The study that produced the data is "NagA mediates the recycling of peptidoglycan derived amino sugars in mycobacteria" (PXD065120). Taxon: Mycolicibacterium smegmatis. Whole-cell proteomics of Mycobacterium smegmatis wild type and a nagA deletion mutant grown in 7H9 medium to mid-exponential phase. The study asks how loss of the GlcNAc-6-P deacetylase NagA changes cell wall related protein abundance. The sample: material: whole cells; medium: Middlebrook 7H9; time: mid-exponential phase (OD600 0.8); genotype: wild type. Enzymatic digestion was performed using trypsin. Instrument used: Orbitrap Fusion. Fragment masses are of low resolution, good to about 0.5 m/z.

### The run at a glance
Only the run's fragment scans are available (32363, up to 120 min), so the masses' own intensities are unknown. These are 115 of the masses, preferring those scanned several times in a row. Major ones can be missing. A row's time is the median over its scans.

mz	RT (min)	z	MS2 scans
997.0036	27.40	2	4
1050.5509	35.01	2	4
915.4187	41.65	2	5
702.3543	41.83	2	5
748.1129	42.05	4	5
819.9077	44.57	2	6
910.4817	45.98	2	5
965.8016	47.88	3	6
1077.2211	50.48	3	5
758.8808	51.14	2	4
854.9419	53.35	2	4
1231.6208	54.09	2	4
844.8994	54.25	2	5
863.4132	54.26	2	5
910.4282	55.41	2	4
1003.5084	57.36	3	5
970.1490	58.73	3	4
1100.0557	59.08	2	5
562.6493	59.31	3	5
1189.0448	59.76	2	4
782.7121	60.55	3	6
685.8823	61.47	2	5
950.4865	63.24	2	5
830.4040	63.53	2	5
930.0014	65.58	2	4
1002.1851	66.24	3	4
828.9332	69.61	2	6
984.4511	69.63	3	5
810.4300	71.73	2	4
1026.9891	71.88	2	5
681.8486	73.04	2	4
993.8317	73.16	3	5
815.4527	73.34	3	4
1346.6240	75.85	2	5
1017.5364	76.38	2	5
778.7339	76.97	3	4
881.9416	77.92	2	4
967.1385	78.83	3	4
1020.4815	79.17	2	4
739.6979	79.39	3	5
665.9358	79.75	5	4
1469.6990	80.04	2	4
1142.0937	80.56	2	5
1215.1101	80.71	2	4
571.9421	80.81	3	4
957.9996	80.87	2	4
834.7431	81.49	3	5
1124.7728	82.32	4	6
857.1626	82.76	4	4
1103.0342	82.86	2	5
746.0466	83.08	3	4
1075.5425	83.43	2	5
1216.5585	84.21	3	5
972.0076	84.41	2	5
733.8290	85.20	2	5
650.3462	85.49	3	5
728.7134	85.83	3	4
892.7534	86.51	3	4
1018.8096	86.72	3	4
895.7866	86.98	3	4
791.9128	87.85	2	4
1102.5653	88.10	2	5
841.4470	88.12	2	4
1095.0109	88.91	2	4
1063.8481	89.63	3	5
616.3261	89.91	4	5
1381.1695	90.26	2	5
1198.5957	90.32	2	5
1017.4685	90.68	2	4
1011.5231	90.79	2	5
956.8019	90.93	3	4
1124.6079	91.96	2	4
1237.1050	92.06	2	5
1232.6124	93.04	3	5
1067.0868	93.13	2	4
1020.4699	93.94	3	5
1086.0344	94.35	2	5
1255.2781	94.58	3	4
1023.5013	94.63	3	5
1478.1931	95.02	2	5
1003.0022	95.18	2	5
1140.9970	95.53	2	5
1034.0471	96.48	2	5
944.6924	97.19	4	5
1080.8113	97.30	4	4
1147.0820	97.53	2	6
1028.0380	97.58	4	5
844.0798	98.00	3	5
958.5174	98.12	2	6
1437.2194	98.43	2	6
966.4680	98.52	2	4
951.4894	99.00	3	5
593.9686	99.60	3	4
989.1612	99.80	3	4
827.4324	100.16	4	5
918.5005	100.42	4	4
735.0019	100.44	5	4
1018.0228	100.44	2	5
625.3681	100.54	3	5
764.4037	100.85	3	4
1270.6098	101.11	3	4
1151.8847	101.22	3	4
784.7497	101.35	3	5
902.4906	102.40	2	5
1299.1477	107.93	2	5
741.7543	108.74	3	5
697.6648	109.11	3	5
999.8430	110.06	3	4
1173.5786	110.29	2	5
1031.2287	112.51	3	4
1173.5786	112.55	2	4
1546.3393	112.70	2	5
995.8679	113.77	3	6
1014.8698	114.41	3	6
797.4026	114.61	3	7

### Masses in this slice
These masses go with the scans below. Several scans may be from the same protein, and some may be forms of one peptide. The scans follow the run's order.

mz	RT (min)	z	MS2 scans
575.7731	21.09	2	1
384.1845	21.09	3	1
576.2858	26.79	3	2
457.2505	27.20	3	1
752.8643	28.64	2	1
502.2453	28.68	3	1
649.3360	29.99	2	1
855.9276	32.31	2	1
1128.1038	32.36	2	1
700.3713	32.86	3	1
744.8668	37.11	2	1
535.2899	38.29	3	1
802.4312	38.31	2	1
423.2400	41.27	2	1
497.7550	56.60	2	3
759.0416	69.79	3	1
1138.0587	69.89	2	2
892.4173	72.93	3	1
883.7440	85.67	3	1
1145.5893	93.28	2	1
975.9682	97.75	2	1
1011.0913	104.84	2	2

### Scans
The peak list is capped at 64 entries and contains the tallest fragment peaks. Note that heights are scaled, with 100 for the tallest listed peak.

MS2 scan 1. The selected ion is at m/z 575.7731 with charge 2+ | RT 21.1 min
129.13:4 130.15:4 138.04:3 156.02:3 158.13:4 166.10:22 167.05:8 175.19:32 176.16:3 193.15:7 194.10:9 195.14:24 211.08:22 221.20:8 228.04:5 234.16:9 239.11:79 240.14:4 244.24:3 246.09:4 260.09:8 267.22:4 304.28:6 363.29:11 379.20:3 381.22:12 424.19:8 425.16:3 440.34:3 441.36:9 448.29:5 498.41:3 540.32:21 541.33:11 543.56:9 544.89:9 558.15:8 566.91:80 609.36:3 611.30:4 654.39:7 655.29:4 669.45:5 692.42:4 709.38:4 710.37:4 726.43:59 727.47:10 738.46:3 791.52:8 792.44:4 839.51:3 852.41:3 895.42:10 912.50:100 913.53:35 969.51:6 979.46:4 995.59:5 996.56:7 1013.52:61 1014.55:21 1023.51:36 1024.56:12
Top hit: HTWGEVHER
Certainty: 99%
Runners-up: n/a
Source protein: Putative ligase MSMEG_5435/MSMEI_5285 (MSMEG_5435, A0R3D6)
Peak identities: 158.13 is y(1)-NH3, 175.19 is y(1), 211.08 is a(2), 221.20 is b(2)-H2O, 239.11 is b(2), 304.28 is y(2), 424.19 is y(3)-NH3 or b(7)++, 441.36 is y(3), 540.32 is y(4), 566.91 is precursor-H2O++, 611.30 is b(5), 669.45 is y(5), 692.42 is b(6)-H2O, 709.38 is y(6)-NH3, 710.37 is b(6), 726.43 is y(6), 727.47 is y(6) isotope, 895.42 is y(7)-NH3, 912.50 is y(7), 913.53 is y(7) isotope, 995.59 is y(8)-H2O, 996.56 is y(8)-NH3, 1013.52 is y(8), 1014.55 is y(8) isotope

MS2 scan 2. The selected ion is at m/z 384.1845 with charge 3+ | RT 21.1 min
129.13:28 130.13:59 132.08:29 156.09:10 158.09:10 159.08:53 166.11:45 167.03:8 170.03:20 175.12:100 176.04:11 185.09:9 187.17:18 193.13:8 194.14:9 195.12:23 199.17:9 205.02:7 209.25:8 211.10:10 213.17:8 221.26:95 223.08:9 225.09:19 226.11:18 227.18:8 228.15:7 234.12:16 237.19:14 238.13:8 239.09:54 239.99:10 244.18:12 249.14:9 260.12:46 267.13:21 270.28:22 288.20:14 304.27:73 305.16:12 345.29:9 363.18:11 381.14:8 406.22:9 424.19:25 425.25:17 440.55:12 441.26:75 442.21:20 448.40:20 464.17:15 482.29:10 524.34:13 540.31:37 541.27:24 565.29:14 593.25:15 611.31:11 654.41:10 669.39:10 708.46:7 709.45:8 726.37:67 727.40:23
The same neutral mass as scan 1, at another charge and at about the same time. Recurring here: that scan's b(2), b(5), y(1), y(2), y(3), y(4), y(5) and y(6).
Top hit: HTWGEVHER
Certainty: 99%
Runners-up: n/a
Source protein: Putative ligase MSMEG_5435/MSMEI_5285 (MSMEG_5435, A0R3D6)
Peak identities: 158.09 is y(1)-NH3, 159.08 is imm W, 175.12 is y(1), 211.10 is a(2), 213.17 is b(3)++, 221.26 is y(3)++, 239.09 is b(2), 304.27 is y(2), 424.19 is b(7)++ or y(3)-NH3, 441.26 is y(3), 442.21 is y(3) isotope, 464.17 is b(4)-H2O, 482.29 is b(4), 540.31 is y(4), 593.25 is b(5)-H2O, 611.31 is b(5), 669.39 is y(5), 726.37 is y(6), 727.40 is y(6) isotope

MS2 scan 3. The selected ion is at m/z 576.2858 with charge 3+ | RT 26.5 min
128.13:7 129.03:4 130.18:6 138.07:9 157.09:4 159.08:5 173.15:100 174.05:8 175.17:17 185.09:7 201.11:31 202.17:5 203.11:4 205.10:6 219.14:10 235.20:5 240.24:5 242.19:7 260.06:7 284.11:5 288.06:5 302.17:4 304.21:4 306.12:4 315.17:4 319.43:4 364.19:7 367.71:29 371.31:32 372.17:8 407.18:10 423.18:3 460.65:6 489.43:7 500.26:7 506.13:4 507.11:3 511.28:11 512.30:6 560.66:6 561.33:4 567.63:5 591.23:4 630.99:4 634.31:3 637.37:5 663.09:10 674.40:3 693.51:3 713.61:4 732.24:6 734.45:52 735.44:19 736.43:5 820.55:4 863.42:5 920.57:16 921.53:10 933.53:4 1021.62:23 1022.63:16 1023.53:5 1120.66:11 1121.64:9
Top hit: TVTTGM(+15.99)VTGEPHEPVR
Certainty: 99%
Runners-up: n/a
Source protein: Putative ligase MSMEG_5435/MSMEI_5285 (MSMEG_5435, A0R3D6)
Peak identities: 138.07 is y(2)++, 173.15 is a(2), 175.17 is y(1), 201.11 is b(2), 302.17 is b(3), 367.71 is y(6)++, 371.31 is y(3), 372.17 is y(3) isotope, 500.26 is y(4), 511.28 is y(9)++, 634.31 is y(11)++, 637.37 is y(5), 663.09 is y(12)++, 713.61 is y(13)++, 734.45 is y(6), 735.44 is y(6) isotope, 863.42 is y(7), 920.57 is y(8), 921.53 is y(8) isotope, 1021.62 is y(9), 1022.63 is y(9) isotope, 1120.66 is y(10), 1121.64 is y(10) isotope

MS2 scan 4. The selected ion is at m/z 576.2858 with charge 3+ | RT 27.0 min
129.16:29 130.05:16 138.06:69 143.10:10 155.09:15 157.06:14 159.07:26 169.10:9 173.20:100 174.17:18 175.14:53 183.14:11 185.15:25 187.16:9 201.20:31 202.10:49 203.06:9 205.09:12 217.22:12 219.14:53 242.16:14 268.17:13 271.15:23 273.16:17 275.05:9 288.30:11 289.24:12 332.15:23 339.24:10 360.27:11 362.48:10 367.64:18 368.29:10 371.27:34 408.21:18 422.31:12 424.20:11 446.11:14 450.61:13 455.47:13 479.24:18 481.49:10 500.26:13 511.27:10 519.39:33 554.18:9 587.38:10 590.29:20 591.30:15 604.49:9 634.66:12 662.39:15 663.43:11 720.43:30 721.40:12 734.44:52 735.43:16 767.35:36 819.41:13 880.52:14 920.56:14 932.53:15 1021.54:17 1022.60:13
Same precursor as scan 3. Shared peaks include scan 3's y(1), y(3), y(4), y(6), y(8), y(9), y(9)++ and y(11)++.
Top hit: TVTTGM(+15.99)VTGEPHEPVR
Certainty: 99%
Runners-up: n/a
Source protein: Putative ligase MSMEG_5435/MSMEI_5285 (MSMEG_5435, A0R3D6)
Peak identities: 173.20 is a(2), 175.14 is y(1), 183.14 is b(2)-H2O, 201.20 is b(2), 202.10 is b(4)++, 371.27 is y(3), 500.26 is y(4), 511.27 is y(9)++, 634.66 is y(11)++, 734.44 is y(6), 735.43 is y(6) isotope, 920.56 is y(8), 1021.54 is y(9), 1022.60 is y(9) isotope

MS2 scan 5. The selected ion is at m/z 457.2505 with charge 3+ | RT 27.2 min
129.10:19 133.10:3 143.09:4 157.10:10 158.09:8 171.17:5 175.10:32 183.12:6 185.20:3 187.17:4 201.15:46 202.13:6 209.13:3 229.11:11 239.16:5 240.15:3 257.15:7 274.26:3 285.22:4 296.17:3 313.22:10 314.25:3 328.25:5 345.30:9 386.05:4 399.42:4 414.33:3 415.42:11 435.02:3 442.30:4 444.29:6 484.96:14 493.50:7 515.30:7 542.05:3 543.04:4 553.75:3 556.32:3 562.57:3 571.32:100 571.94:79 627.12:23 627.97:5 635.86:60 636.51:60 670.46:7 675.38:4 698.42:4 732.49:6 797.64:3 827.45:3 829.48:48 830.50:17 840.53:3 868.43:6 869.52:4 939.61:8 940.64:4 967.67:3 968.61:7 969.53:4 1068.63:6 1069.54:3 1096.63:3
Top hit: VEGVRPGC(+57.02)AVAVR
Certainty: 99%
Runners-up: n/a
Source protein: Putative ligase MSMEG_5435/MSMEI_5285 (MSMEG_5435, A0R3D6)
Peak identities: 157.10 is y(1)-H2O, 175.10 is y(1), 201.15 is a(2), 229.11 is b(2), 257.15 is y(2)-NH3, 274.26 is y(2), 345.30 is y(3), 415.42 is y(8)++, 444.29 is y(4), 484.96 is y(9)-NH3++, 493.50 is y(9)++, 515.30 is y(5), 543.04 is y(10)++, 571.32 is y(11)++, 627.12 is y(12)-H2O++, 635.86 is y(12)++, 675.38 is y(6), 732.49 is y(7), 829.48 is y(8), 830.50 is y(8) isotope, 1096.63 is b(11)

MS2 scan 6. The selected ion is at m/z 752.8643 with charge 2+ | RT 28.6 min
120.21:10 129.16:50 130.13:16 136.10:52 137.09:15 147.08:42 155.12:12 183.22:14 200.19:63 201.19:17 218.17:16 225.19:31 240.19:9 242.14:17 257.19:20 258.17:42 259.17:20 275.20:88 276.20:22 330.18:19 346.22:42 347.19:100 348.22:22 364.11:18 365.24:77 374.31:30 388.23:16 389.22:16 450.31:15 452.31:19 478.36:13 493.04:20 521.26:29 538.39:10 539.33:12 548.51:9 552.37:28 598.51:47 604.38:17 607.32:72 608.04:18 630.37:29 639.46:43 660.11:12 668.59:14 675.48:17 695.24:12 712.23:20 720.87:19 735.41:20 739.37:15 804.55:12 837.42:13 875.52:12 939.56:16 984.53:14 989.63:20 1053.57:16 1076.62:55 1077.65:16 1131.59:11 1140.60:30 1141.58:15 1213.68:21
Top hit: NIHSNAEAM(+15.99)FVGAK
Certainty: 99%
Runners-up: n/a
Source protein: Putative ligase MSMEG_5435/MSMEI_5285 (MSMEG_5435, A0R3D6)
Peak identities: 120.21 is imm F, 129.16 is y(1)-H2O, 147.08 is y(1), 200.19 is a(2), 218.17 is y(2), 257.19 is y(3)-H2O, 258.17 is y(3)-NH3, 275.20 is y(3), 347.19 is b(3)-H2O, 365.24 is b(3), 374.31 is y(4), 452.31 is b(4), 521.26 is y(5), 538.39 is a(5), 639.46 is y(12)++, 739.37 is y(7), 837.42 is b(8), 939.56 is y(9), 984.53 is b(9), 1053.57 is y(10), 1131.59 is b(10), 1140.60 is y(11), 1141.58 is y(11) isotope

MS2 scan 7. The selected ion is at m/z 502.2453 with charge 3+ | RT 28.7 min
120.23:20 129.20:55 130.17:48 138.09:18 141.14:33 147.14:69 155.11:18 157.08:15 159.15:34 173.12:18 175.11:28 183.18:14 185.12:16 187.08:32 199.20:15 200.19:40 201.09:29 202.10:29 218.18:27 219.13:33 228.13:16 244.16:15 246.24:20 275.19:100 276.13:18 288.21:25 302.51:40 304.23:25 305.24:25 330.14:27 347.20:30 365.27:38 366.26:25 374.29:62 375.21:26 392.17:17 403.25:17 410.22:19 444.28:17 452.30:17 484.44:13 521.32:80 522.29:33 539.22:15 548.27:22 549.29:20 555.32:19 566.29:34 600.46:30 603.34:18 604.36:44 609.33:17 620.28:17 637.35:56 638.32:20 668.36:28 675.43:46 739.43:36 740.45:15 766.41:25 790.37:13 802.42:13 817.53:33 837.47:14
Same neutral mass as scan 6, in a different charge state and at about the same time. The peaks in common include scan 6's b(4), b(8), y(1), y(2), y(3), y(4), y(5) and y(7).
Top hit: NIHSNAEAM(+15.99)FVGAK
Certainty: 99%
Runners-up: n/a
Source protein: Putative ligase MSMEG_5435/MSMEI_5285 (MSMEG_5435, A0R3D6)
Peak identities: 120.23 is imm F, 138.09 is y(3)++, 147.14 is y(1), 183.18 is b(3)++, 200.19 is a(2) or y(2)-H2O, 218.18 is y(2), 228.13 is b(2), 275.19 is y(3), 347.20 is b(3)-H2O, 365.27 is b(3), 374.29 is y(4), 410.22 is b(8)-H2O++, 452.30 is b(4), 521.32 is y(5), 522.29 is y(5) isotope, 548.27 is b(5)-H2O, 566.29 is b(5) or b(10)++, 609.33 is a(6), 620.28 is b(6)-NH3, 637.35 is b(6), 638.32 is b(6) isotope, 668.36 is y(6), 739.43 is y(7), 740.45 is y(7) isotope, 766.41 is b(7), 837.47 is b(8)

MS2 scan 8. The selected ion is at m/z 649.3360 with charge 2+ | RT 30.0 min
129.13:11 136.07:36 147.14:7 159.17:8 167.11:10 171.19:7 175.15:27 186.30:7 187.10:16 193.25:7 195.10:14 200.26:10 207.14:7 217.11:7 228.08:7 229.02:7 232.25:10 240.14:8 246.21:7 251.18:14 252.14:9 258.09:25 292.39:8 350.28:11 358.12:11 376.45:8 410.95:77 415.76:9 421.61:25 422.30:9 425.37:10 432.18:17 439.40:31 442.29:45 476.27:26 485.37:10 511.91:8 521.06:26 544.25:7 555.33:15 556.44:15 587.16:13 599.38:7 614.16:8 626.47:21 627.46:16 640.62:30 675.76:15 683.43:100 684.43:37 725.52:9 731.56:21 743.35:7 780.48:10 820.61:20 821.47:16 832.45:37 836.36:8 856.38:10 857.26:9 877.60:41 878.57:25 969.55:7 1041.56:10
Top hit: ADAYGHGALPVAR
Certainty: 99%
Runners-up: n/a
Source protein: Alanine racemase (alr, A0QSR6)
Peak identities: 136.07 is imm Y, 159.17 is a(2), 175.15 is y(1), 187.10 is b(2), 228.08 is y(2)-H2O, 240.14 is b(3)-H2O, 246.21 is y(2), 258.09 is b(3), 410.95 is y(8)++, 439.40 is y(9)++, 442.29 is y(4), 521.06 is y(10)++, 555.33 is y(5), 556.44 is y(11)++, 626.47 is y(6), 640.62 is precursor-H2O++, 683.43 is y(7), 684.43 is y(7) isotope, 743.35 is b(8), 820.61 is y(8), 856.38 is b(9), 877.60 is y(9), 878.57 is y(9) isotope

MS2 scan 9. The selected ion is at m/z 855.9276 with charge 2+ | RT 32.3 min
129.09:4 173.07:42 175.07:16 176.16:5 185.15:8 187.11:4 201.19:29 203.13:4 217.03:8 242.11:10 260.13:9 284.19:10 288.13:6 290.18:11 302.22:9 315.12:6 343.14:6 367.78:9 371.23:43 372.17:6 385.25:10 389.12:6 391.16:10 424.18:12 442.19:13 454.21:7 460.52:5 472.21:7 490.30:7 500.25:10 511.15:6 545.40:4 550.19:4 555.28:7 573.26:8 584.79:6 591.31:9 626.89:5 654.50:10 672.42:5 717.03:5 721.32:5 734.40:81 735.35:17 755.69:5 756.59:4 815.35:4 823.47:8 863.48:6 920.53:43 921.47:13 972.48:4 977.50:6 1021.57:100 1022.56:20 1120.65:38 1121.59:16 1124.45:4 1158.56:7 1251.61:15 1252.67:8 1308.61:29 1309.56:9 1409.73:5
Against scan 3, this peptide measures about 15.99 Da lighter. The peaks in common include that scan's y(1), y(3), y(4), y(6), y(7), y(8), y(9) and y(10).
Top hit: TVTTGMVTGEPHEPVR
Certainty: 99%
Runners-up: n/a
Source protein: Putative ligase MSMEG_5435/MSMEI_5285 (MSMEG_5435, A0R3D6)
Peak identities: 173.07 is a(2), 175.07 is y(1), 201.19 is b(2), 284.19 is b(3)-H2O, 302.22 is b(3), 371.23 is y(3), 372.17 is y(3) isotope, 385.25 is b(4)-H2O, 442.19 is b(5)-H2O, 500.25 is y(4), 573.26 is b(6)-H2O, 591.31 is b(6), 672.42 is b(7)-H2O, 734.40 is y(6), 735.35 is y(6) isotope, 863.48 is y(7), 920.53 is y(8), 921.47 is y(8) isotope, 977.50 is b(10), 1021.57 is y(9), 1022.56 is y(9) isotope, 1120.65 is y(10), 1121.59 is y(10) isotope, 1251.61 is y(11), 1252.67 is y(11) isotope, 1308.61 is y(12), 1309.56 is y(12) isotope, 1409.73 is y(13)

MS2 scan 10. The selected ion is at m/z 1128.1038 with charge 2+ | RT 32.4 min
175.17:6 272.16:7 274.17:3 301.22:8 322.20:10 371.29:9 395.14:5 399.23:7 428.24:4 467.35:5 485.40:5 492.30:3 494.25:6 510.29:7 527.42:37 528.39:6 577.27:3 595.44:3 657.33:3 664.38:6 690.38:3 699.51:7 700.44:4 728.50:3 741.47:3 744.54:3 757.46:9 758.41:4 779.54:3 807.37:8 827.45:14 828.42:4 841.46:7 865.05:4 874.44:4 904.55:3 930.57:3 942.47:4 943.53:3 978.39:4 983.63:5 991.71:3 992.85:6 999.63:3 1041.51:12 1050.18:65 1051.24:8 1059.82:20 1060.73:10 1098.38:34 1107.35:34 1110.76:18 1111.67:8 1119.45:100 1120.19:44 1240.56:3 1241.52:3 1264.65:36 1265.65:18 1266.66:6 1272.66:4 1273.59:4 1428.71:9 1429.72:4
Top hit: RIEHQVAHEVVSEVDVRPR
Certainty: 99%
Runners-up: n/a
Source protein: Putative ligase MSMEG_5435/MSMEI_5285 (MSMEG_5435, A0R3D6)
Peak identities: 175.17 is y(1), 272.16 is y(2), 371.29 is a(3), 399.23 is b(3), 428.24 is y(3), 510.29 is y(4)-NH3, 527.42 is y(4), 528.39 is y(4) isotope, 664.38 is b(5), 741.47 is y(6), 1050.18 is y(18)++, 1119.45 is precursor-H2O++

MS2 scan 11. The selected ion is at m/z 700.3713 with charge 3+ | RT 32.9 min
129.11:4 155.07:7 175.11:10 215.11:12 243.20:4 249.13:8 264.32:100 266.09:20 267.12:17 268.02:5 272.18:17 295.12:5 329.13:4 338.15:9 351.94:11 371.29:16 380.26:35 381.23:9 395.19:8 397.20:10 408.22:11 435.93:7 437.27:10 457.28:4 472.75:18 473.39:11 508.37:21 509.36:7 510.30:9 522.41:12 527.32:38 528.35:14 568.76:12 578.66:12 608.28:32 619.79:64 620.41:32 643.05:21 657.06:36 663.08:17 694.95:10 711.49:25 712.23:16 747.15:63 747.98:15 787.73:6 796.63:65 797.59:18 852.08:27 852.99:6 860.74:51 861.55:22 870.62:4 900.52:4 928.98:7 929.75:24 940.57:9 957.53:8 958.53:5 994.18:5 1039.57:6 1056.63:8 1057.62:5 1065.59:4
Against scan 10, the neutral mass is about 156.10 Da lighter. Recurring here: that scan's y(1), y(2) and y(4). Shifted by that mass: that scan's b(3) to 243.20 (b(2) here), b(5) to 508.37 (b(4) here).
Top hit: IEHQVAHEVVSEVDVRPR
Certainty: 99%
Runners-up: n/a
Source protein: Putative ligase MSMEG_5435/MSMEI_5285 (MSMEG_5435, A0R3D6)
Peak identities: 175.11 is y(1), 215.11 is a(2) or y(3)++, 243.20 is b(2), 264.32 is y(4)++, 272.18 is y(2), 371.29 is y(6)++, 380.26 is b(3), 381.23 is b(3) isotope, 408.22 is b(7)++, 435.93 is y(7)++, 472.75 is b(8)++, 508.37 is b(4), 510.30 is y(4)-NH3, 522.41 is b(9)++, 527.32 is y(4), 528.35 is y(4) isotope, 578.66 is y(10)++, 619.79 is y(16)+++, 643.05 is y(11)++, 663.08 is y(17)+++, 711.49 is y(12)++, 747.15 is y(13)++, 796.63 is y(14)++, 860.74 is y(15)++, 870.62 is y(7), 928.98 is y(16)++, 940.57 is y(8)-NH3, 957.53 is y(8), 958.53 is y(8) isotope, 1039.57 is y(9)-NH3, 1056.63 is y(9), 1057.62 is y(9) isotope

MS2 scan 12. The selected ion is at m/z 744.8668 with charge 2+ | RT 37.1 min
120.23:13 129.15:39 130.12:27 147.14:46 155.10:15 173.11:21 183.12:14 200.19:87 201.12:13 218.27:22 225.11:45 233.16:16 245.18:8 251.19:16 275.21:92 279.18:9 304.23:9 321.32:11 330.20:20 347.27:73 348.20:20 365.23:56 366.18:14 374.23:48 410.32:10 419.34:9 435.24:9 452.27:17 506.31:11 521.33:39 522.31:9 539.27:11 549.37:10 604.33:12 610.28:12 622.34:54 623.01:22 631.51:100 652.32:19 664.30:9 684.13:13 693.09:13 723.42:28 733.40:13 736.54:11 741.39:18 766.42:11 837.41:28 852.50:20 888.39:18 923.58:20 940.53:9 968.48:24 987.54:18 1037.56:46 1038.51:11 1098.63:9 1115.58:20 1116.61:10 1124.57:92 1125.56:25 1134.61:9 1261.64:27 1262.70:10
Relative to scan 6, this peptide measures about 15.99 Da lighter. Shared peaks include scan 6's b(3), b(4), b(8), y(1), y(2), y(3), y(4) and y(5). Shifted by that mass: that scan's b(9) to 968.48, b(10) to 1115.58, y(7) to 723.42, y(9) to 923.58, y(10) to 1037.56.
Top hit: NIHSNAEAMFVGAK
Certainty: 99%
Runners-up: n/a
Source protein: Putative ligase MSMEG_5435/MSMEI_5285 (MSMEG_5435, A0R3D6)
Peak identities: 120.23 is imm F, 129.15 is y(1)-H2O, 147.14 is y(1), 200.19 is a(2), 218.27 is y(2), 275.21 is y(3), 347.27 is b(3)-H2O, 365.23 is b(3), 366.18 is b(3) isotope, 374.23 is y(4), 419.34 is b(8)++, 435.24 is b(4)-NH3, 452.27 is b(4), 521.33 is y(5), 522.31 is y(5) isotope, 549.37 is b(5)-NH3, 622.34 is y(12)-H2O++, 631.51 is y(12)++, 652.32 is y(6), 723.42 is y(7), 766.42 is b(7), 837.41 is b(8), 852.50 is y(8), 923.58 is y(9), 968.48 is b(9), 1037.56 is y(10), 1038.51 is y(10) isotope, 1115.58 is b(10), 1116.61 is b(10) isotope, 1124.57 is y(11), 1125.56 is y(11) isotope, 1261.64 is y(12), 1262.70 is y(12) isotope

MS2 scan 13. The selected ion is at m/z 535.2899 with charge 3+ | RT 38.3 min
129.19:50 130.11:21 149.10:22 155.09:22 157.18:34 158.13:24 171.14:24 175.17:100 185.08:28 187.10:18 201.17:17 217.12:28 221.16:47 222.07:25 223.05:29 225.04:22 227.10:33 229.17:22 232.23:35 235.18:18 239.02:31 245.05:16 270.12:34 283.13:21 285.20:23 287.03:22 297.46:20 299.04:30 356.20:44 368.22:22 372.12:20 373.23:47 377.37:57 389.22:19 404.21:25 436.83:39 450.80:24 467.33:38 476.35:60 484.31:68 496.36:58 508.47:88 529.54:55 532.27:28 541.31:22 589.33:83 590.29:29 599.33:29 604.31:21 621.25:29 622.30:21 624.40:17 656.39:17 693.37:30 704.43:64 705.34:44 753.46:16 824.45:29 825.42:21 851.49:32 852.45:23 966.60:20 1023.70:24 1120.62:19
Top hit: RQAKPGDFDLSTLR
Certainty: 99%
Runners-up: n/a
Source protein: Putative ligase MSMEG_5435/MSMEI_5285 (MSMEG_5435, A0R3D6)
Peak identities: 129.19 is a(1), 157.18 is y(1)-H2O, 175.17 is y(1), 270.12 is y(2)-H2O, 285.20 is b(2), 356.20 is b(3), 368.22 is b(7)-H2O++, 377.37 is b(7)++, 389.22 is y(3), 450.80 is b(8)++, 467.33 is b(4)-NH3, 476.35 is y(4), 484.31 is b(4), 508.47 is b(9)++, 529.54 is precursor-H2O+++, 589.33 is y(5), 590.29 is y(5) isotope, 599.33 is b(11)-H2O++, 704.43 is y(6), 753.46 is b(7), 851.49 is y(7), 966.60 is y(8), 1120.62 is y(10)

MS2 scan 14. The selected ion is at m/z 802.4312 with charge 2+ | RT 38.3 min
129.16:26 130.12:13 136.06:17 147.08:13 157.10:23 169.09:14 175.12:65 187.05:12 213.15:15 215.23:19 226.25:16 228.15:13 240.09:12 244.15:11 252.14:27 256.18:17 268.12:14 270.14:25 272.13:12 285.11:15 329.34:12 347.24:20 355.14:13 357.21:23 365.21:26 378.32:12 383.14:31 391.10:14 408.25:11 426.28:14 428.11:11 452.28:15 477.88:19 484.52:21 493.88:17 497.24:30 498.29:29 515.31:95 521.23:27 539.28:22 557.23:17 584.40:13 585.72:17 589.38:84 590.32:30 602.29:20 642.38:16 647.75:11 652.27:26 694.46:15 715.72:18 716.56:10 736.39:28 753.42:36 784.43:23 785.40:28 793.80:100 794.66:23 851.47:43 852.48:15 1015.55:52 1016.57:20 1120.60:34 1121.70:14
The same neutral mass as scan 13, at another charge and at about the same time. Shared peaks include scan 13's b(2), b(7), y(1), y(5), y(7) and y(10).
Top hit: RQAKPGDFDLSTLR
Certainty: 90%
Runners-up: n/a
Source protein: Putative ligase MSMEG_5435/MSMEI_5285 (MSMEG_5435, A0R3D6)
Peak identities: 129.16 is a(1), 157.10 is y(1)-H2O, 175.12 is y(1), 268.12 is b(2)-NH3, 270.14 is y(2)-H2O, 285.11 is b(2), 426.28 is y(7)++, 589.38 is y(5), 590.32 is y(5) isotope, 736.39 is b(7)-NH3, 753.42 is b(7), 793.80 is precursor-H2O++, 851.47 is y(7), 852.48 is y(7) isotope, 1015.55 is b(9), 1016.57 is b(9) isotope, 1120.60 is y(10), 1121.70 is y(10) isotope

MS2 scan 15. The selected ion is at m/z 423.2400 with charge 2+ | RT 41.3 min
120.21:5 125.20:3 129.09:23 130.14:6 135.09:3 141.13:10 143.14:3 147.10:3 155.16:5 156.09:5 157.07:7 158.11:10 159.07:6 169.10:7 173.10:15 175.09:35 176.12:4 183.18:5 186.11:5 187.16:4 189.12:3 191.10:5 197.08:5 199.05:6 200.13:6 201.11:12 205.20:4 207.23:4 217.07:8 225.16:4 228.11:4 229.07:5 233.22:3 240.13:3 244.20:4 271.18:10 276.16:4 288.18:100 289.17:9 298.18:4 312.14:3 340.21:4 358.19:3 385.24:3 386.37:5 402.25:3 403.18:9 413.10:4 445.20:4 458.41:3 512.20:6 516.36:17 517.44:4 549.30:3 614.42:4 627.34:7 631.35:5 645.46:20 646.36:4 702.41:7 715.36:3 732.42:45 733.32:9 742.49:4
Top hit: LSELDLR
Certainty: 99%
Runners-up: n/a
Source protein: DUF4194 domain-containing protein (MSMEG_0369, A0QPE4)
Peak identities: 157.07 is y(1)-H2O, 158.11 is y(1)-NH3, 173.10 is a(2), 175.09 is y(1), 183.18 is b(2)-H2O, 201.11 is b(2), 271.18 is y(2)-NH3, 288.18 is y(2), 312.14 is b(3)-H2O, 385.24 is y(3)-H2O, 403.18 is y(3), 516.36 is y(4), 517.44 is y(4) isotope, 627.34 is y(5)-H2O, 645.46 is y(5), 646.36 is y(5) isotope, 715.36 is y(6)-NH3, 732.42 is y(6), 733.32 is y(6) isotope

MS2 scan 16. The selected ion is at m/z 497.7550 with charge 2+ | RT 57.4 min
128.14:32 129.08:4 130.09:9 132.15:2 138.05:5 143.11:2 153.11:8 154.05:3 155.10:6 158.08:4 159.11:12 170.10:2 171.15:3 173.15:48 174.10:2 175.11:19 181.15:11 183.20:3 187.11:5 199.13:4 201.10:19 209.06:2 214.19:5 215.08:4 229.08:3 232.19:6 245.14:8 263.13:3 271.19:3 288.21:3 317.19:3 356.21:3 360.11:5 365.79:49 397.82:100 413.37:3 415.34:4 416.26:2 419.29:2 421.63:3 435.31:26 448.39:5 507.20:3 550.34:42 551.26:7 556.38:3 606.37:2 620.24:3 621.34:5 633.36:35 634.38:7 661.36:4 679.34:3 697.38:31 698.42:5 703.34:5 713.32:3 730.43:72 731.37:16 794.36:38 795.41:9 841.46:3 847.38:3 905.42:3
Top hit: VTPM(+15.99)DFLR
Certainty: 99%
Runners-up: n/a
Source protein: Putative ligase MSMEG_5435/MSMEI_5285 (MSMEG_5435, A0R3D6)
Peak identities: 158.08 is y(1)-NH3, 173.15 is a(2), 175.11 is y(1), 183.20 is b(2)-H2O, 201.10 is b(2), 271.19 is y(2)-NH3, 288.21 is y(2), 397.82 is y(6)++, 435.31 is y(3), 550.34 is y(4), 551.26 is y(4) isotope, 697.38 is y(5), 698.42 is y(5) isotope, 794.36 is y(6), 795.41 is y(6) isotope

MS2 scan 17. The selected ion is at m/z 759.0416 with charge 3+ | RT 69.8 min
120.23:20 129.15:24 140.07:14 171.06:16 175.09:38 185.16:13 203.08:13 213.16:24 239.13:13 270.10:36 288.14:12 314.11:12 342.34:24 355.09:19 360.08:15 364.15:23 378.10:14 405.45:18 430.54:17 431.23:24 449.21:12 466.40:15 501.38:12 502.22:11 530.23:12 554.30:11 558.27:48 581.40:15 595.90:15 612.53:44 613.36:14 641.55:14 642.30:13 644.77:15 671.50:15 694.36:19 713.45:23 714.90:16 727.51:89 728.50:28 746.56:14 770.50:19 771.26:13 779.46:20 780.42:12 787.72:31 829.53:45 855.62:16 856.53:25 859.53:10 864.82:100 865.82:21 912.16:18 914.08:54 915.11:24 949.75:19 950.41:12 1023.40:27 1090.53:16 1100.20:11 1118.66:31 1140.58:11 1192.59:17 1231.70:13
Top hit: ETFAVAVESNAWQDPAEVRR
Certainty: 99%
Runners-up: n/a
Source protein: Putative ligase MSMEG_5435/MSMEI_5285 (MSMEG_5435, A0R3D6)
Peak identities: 120.23 is imm F, 175.09 is y(1), 203.08 is a(2), 213.16 is b(2)-H2O, 314.11 is y(2)-NH3, 378.10 is b(3), 431.23 is b(4)-H2O, 449.21 is b(4), 530.23 is b(5)-H2O, 671.50 is y(11)++, 714.90 is y(12)++, 727.51 is y(6), 728.50 is y(6) isotope, 779.46 is y(13)++, 864.82 is y(15)++, 914.08 is y(16)++, 949.75 is y(17)++, 1023.40 is y(18)++

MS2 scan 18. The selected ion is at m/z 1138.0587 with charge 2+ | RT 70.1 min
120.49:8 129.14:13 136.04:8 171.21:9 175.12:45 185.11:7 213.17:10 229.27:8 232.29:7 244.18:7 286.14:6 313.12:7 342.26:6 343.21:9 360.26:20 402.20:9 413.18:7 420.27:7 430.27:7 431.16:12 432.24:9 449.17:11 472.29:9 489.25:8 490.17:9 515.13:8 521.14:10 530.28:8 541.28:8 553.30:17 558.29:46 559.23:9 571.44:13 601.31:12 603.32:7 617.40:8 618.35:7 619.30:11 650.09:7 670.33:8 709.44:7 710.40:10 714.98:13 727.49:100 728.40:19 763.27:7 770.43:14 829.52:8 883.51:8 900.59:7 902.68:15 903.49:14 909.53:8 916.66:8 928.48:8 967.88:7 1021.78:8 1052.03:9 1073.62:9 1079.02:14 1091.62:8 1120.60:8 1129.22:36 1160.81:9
The same neutral mass as scan 17, at another charge and at about the same time. The peaks in common include scan 17's b(4), y(1), y(6) and y(12)++.
Top hit: ETFAVAVESNAWQDPAEVRR
Certainty: 90%
Runners-up: n/a
Source protein: Putative ligase MSMEG_5435/MSMEI_5285 (MSMEG_5435, A0R3D6)
Peak identities: 175.12 is y(1), 213.17 is b(2)-H2O, 313.12 is y(2)-H2O, 413.18 is y(3)-NH3, 430.27 is y(3), 431.16 is b(4)-H2O, 449.17 is b(4), 530.28 is b(5)-H2O, 541.28 is y(4)-H2O, 601.31 is b(6)-H2O, 619.30 is b(6), 709.44 is y(6)-H2O, 710.40 is y(6)-NH3, 714.98 is y(12)++, 727.49 is y(6), 728.40 is y(6) isotope, 1073.62 is y(19)++, 1129.22 is precursor-H2O++

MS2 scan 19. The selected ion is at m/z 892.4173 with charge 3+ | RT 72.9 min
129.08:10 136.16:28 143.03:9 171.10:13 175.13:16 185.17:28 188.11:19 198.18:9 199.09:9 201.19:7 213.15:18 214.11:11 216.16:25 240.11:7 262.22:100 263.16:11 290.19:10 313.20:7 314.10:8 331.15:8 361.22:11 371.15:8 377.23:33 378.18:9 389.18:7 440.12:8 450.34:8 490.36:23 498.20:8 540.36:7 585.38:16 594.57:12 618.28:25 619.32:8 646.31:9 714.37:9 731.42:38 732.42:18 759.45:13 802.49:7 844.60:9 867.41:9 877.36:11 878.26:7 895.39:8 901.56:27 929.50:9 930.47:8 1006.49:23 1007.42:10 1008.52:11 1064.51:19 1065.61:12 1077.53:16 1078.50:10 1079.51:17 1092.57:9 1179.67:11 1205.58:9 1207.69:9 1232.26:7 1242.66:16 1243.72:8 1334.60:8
Top hit: LVVSDDHEIAYVEQAEYESHWR
Certainty: 99%
Runners-up: n/a
Source protein: DUF4194 domain-containing protein (MSMEG_0369, A0QPE4)
Peak identities: 136.16 is imm Y, 175.13 is y(1), 185.17 is a(2), 213.15 is b(2), 361.22 is y(2), 498.20 is y(3), 540.36 is b(10)++, 585.38 is y(4), 714.37 is y(5), 867.41 is a(8), 877.36 is y(6), 878.26 is y(6) isotope, 895.39 is b(8), 1006.49 is y(7), 1007.42 is y(7) isotope, 1008.52 is b(9), 1077.53 is y(8), 1078.50 is y(8) isotope, 1079.51 is b(10), 1205.58 is y(9), 1232.26 is y(20)++, 1242.66 is b(11), 1243.72 is b(11) isotope, 1334.60 is y(10)

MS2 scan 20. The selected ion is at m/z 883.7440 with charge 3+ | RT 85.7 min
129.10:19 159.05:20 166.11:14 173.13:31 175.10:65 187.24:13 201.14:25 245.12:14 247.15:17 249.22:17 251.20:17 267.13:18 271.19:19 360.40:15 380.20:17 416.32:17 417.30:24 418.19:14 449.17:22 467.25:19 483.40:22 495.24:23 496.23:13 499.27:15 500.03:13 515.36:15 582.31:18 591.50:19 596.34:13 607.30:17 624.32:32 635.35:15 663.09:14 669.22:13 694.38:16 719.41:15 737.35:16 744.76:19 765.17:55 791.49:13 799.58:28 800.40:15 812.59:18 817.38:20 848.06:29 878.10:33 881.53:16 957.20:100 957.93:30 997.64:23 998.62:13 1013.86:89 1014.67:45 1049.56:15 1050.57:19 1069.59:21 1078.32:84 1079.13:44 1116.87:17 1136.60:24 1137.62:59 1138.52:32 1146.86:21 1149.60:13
Top hit: EDIHELFAAVNNDTDRDVASFDR
Certainty: 99%
Runners-up: n/a
Source protein: DUF4194 domain-containing protein (MSMEG_0369, A0QPE4)
Peak identities: 175.10 is y(1), 245.12 is b(2), 467.25 is a(4), 483.40 is y(8)++, 495.24 is b(4), 591.50 is y(10)++, 624.32 is b(5), 694.38 is y(6), 719.41 is b(6)-H2O or y(19)+++, 737.35 is b(6), 765.17 is y(20)+++, 812.59 is y(14)++, 848.06 is y(15)++, 878.10 is precursor-H2O+++, 957.20 is y(17)++, 1013.86 is y(18)++, 1078.32 is y(19)++, 1146.86 is y(20)++

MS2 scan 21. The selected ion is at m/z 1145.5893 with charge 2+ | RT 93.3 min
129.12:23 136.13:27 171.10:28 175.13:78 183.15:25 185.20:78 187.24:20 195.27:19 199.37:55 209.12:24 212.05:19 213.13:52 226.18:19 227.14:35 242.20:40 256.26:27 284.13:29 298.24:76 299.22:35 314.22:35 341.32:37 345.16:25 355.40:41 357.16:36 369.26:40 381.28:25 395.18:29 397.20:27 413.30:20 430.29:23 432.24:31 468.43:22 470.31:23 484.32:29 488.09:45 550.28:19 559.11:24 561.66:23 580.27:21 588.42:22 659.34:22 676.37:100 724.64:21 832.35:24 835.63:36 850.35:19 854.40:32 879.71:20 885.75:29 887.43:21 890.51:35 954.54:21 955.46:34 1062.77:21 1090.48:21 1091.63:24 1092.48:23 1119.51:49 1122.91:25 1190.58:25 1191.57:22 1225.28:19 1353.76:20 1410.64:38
Top hit: LLAAVDPTVGYAGGDTIPEQFR
Certainty: 99%
Runners-up: n/a
Source protein: Hydride transferase 1 (MSMEG_3609, A0QYC5)
Peak identities: 136.13 is imm Y, 175.13 is y(1), 209.12 is b(2)-H2O, 227.14 is b(2), 298.24 is b(3), 369.26 is b(4), 432.24 is y(3)-H2O, 468.43 is b(5), 659.34 is y(5)-NH3, 676.37 is y(5), 854.40 is y(16)++, 890.51 is y(7), 1119.51 is y(10), 1190.58 is y(11), 1191.57 is y(11) isotope, 1353.76 is y(12), 1410.64 is y(13)

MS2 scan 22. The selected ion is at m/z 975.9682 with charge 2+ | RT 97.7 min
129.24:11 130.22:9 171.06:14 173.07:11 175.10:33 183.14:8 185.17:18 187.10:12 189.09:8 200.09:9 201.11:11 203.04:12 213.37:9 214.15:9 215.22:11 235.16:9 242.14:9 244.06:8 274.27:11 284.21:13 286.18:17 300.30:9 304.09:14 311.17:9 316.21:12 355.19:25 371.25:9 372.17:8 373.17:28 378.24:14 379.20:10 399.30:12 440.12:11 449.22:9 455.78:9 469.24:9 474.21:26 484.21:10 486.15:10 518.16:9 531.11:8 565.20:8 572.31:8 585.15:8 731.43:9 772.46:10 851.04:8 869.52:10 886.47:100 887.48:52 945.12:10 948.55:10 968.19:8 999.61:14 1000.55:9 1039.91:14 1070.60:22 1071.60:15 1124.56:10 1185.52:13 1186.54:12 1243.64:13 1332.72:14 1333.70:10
Top hit: SDTSIDFDALPSIDAVER
Certainty: 98%
Runners-up: n/a
Source protein: DUF4194 domain-containing protein (MSMEG_0369, A0QPE4)
Peak identities: 175.10 is y(1) or a(2), 203.04 is b(2), 286.18 is y(2)-H2O or b(3)-H2O, 304.09 is y(2) or b(3), 373.17 is b(4)-H2O, 474.21 is y(4), 486.15 is b(5)-H2O, 572.31 is y(5)-NH3, 886.47 is y(8), 887.48 is y(8) isotope, 999.61 is y(9), 1000.55 is y(9) isotope, 1070.60 is y(10), 1071.60 is y(10) isotope, 1185.52 is y(11), 1186.54 is y(11) isotope, 1332.72 is y(12), 1333.70 is y(12) isotope

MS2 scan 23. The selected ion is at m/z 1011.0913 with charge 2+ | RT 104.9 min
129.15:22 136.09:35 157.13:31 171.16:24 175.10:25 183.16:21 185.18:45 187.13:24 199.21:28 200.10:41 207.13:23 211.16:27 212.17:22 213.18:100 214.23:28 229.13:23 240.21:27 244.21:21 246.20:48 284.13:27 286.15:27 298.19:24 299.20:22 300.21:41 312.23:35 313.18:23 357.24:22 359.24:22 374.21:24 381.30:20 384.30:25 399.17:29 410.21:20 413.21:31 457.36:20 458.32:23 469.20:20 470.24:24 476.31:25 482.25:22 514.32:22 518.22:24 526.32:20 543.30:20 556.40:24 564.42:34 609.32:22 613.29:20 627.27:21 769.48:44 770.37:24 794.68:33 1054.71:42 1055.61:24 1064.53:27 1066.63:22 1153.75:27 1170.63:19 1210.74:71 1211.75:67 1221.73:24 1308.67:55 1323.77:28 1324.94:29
Top hit: TALAAGAAALGVATIPEALALR
Certainty: 99%
Runners-up: n/a
Source protein: Alanine racemase (alr, A0QSR6)
Peak identities: 157.13 is y(1)-H2O, 175.10 is y(1), 286.15 is b(3), 357.24 is b(4), 359.24 is y(3), 410.21 is b(5)-H2O, 457.36 is a(6), 526.32 is y(5)-NH3, 543.30 is y(5), 556.40 is b(7), 609.32 is b(8)-H2O, 627.27 is b(8), 769.48 is y(7), 770.37 is y(7) isotope, 1054.71 is y(10), 1055.61 is y(10) isotope, 1153.75 is y(11), 1210.74 is y(12), 1211.75 is y(12) isotope, 1323.77 is y(13), 1324.94 is y(13) isotope

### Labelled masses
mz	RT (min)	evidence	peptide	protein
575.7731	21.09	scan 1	HTWGEVHER	MSMEG_5435
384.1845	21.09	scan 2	HTWGEVHER	MSMEG_5435
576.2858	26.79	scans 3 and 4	TVTTGM(+15.99)VTGEPHEPVR	MSMEG_5435
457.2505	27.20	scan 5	VEGVRPGC(+57.02)AVAVR	MSMEG_5435
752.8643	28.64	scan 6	NIHSNAEAM(+15.99)FVGAK	MSMEG_5435
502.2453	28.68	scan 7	NIHSNAEAM(+15.99)FVGAK	MSMEG_5435
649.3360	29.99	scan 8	ADAYGHGALPVAR	alr
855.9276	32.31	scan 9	TVTTGMVTGEPHEPVR	MSMEG_5435
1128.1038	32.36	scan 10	RIEHQVAHEVVSEVDVRPR	MSMEG_5435
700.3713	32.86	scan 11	IEHQVAHEVVSEVDVRPR	MSMEG_5435
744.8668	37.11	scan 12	NIHSNAEAMFVGAK	MSMEG_5435
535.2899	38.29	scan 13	RQAKPGDFDLSTLR	MSMEG_5435
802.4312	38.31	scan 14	RQAKPGDFDLSTLR	MSMEG_5435
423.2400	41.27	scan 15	LSELDLR	DUF4194 domain-containing protein (A0QPE4)
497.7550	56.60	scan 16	VTPM(+15.99)DFLR	MSMEG_5435
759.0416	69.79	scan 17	ETFAVAVESNAWQDPAEVRR	MSMEG_5435
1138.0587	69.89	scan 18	ETFAVAVESNAWQDPAEVRR	MSMEG_5435
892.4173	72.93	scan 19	LVVSDDHEIAYVEQAEYESHWR	DUF4194 domain-containing protein (A0QPE4)
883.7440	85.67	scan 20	EDIHELFAAVNNDTDRDVASFDR	DUF4194 domain-containing protein (A0QPE4)
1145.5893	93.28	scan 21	LLAAVDPTVGYAGGDTIPEQFR	Hydride transferase 1 (A0QYC5)
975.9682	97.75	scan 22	SDTSIDFDALPSIDAVER	DUF4194 domain-containing protein (A0QPE4)
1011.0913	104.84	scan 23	TALAAGAAALGVATIPEALALR	alr

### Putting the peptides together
- Scans 1, 2, 3, 4, 5, 6, 7, 9, 10, 11, 12, 13, 14, 16, 17 and 18: 9 peptides of Putative ligase MSMEG_5435/MSMEI_5285 (MSMEG_5435, A0R3D6). These scans cover residues 14-38, 176-189, 226-233, 266-279, 459-471 and 479-516 of its 545 residues.
- Scans 8 and 23: 2 peptides of Alanine racemase (alr, A0QSR6). These scans cover residues 47-81 of its 389 residues.
- Scans 15, 19, 20 and 22: 4 peptides of DUF4194 domain-containing protein (MSMEG_0369, A0QPE4). These scans cover residues 2-19, 76-104 and 142-164 of its 240 residues.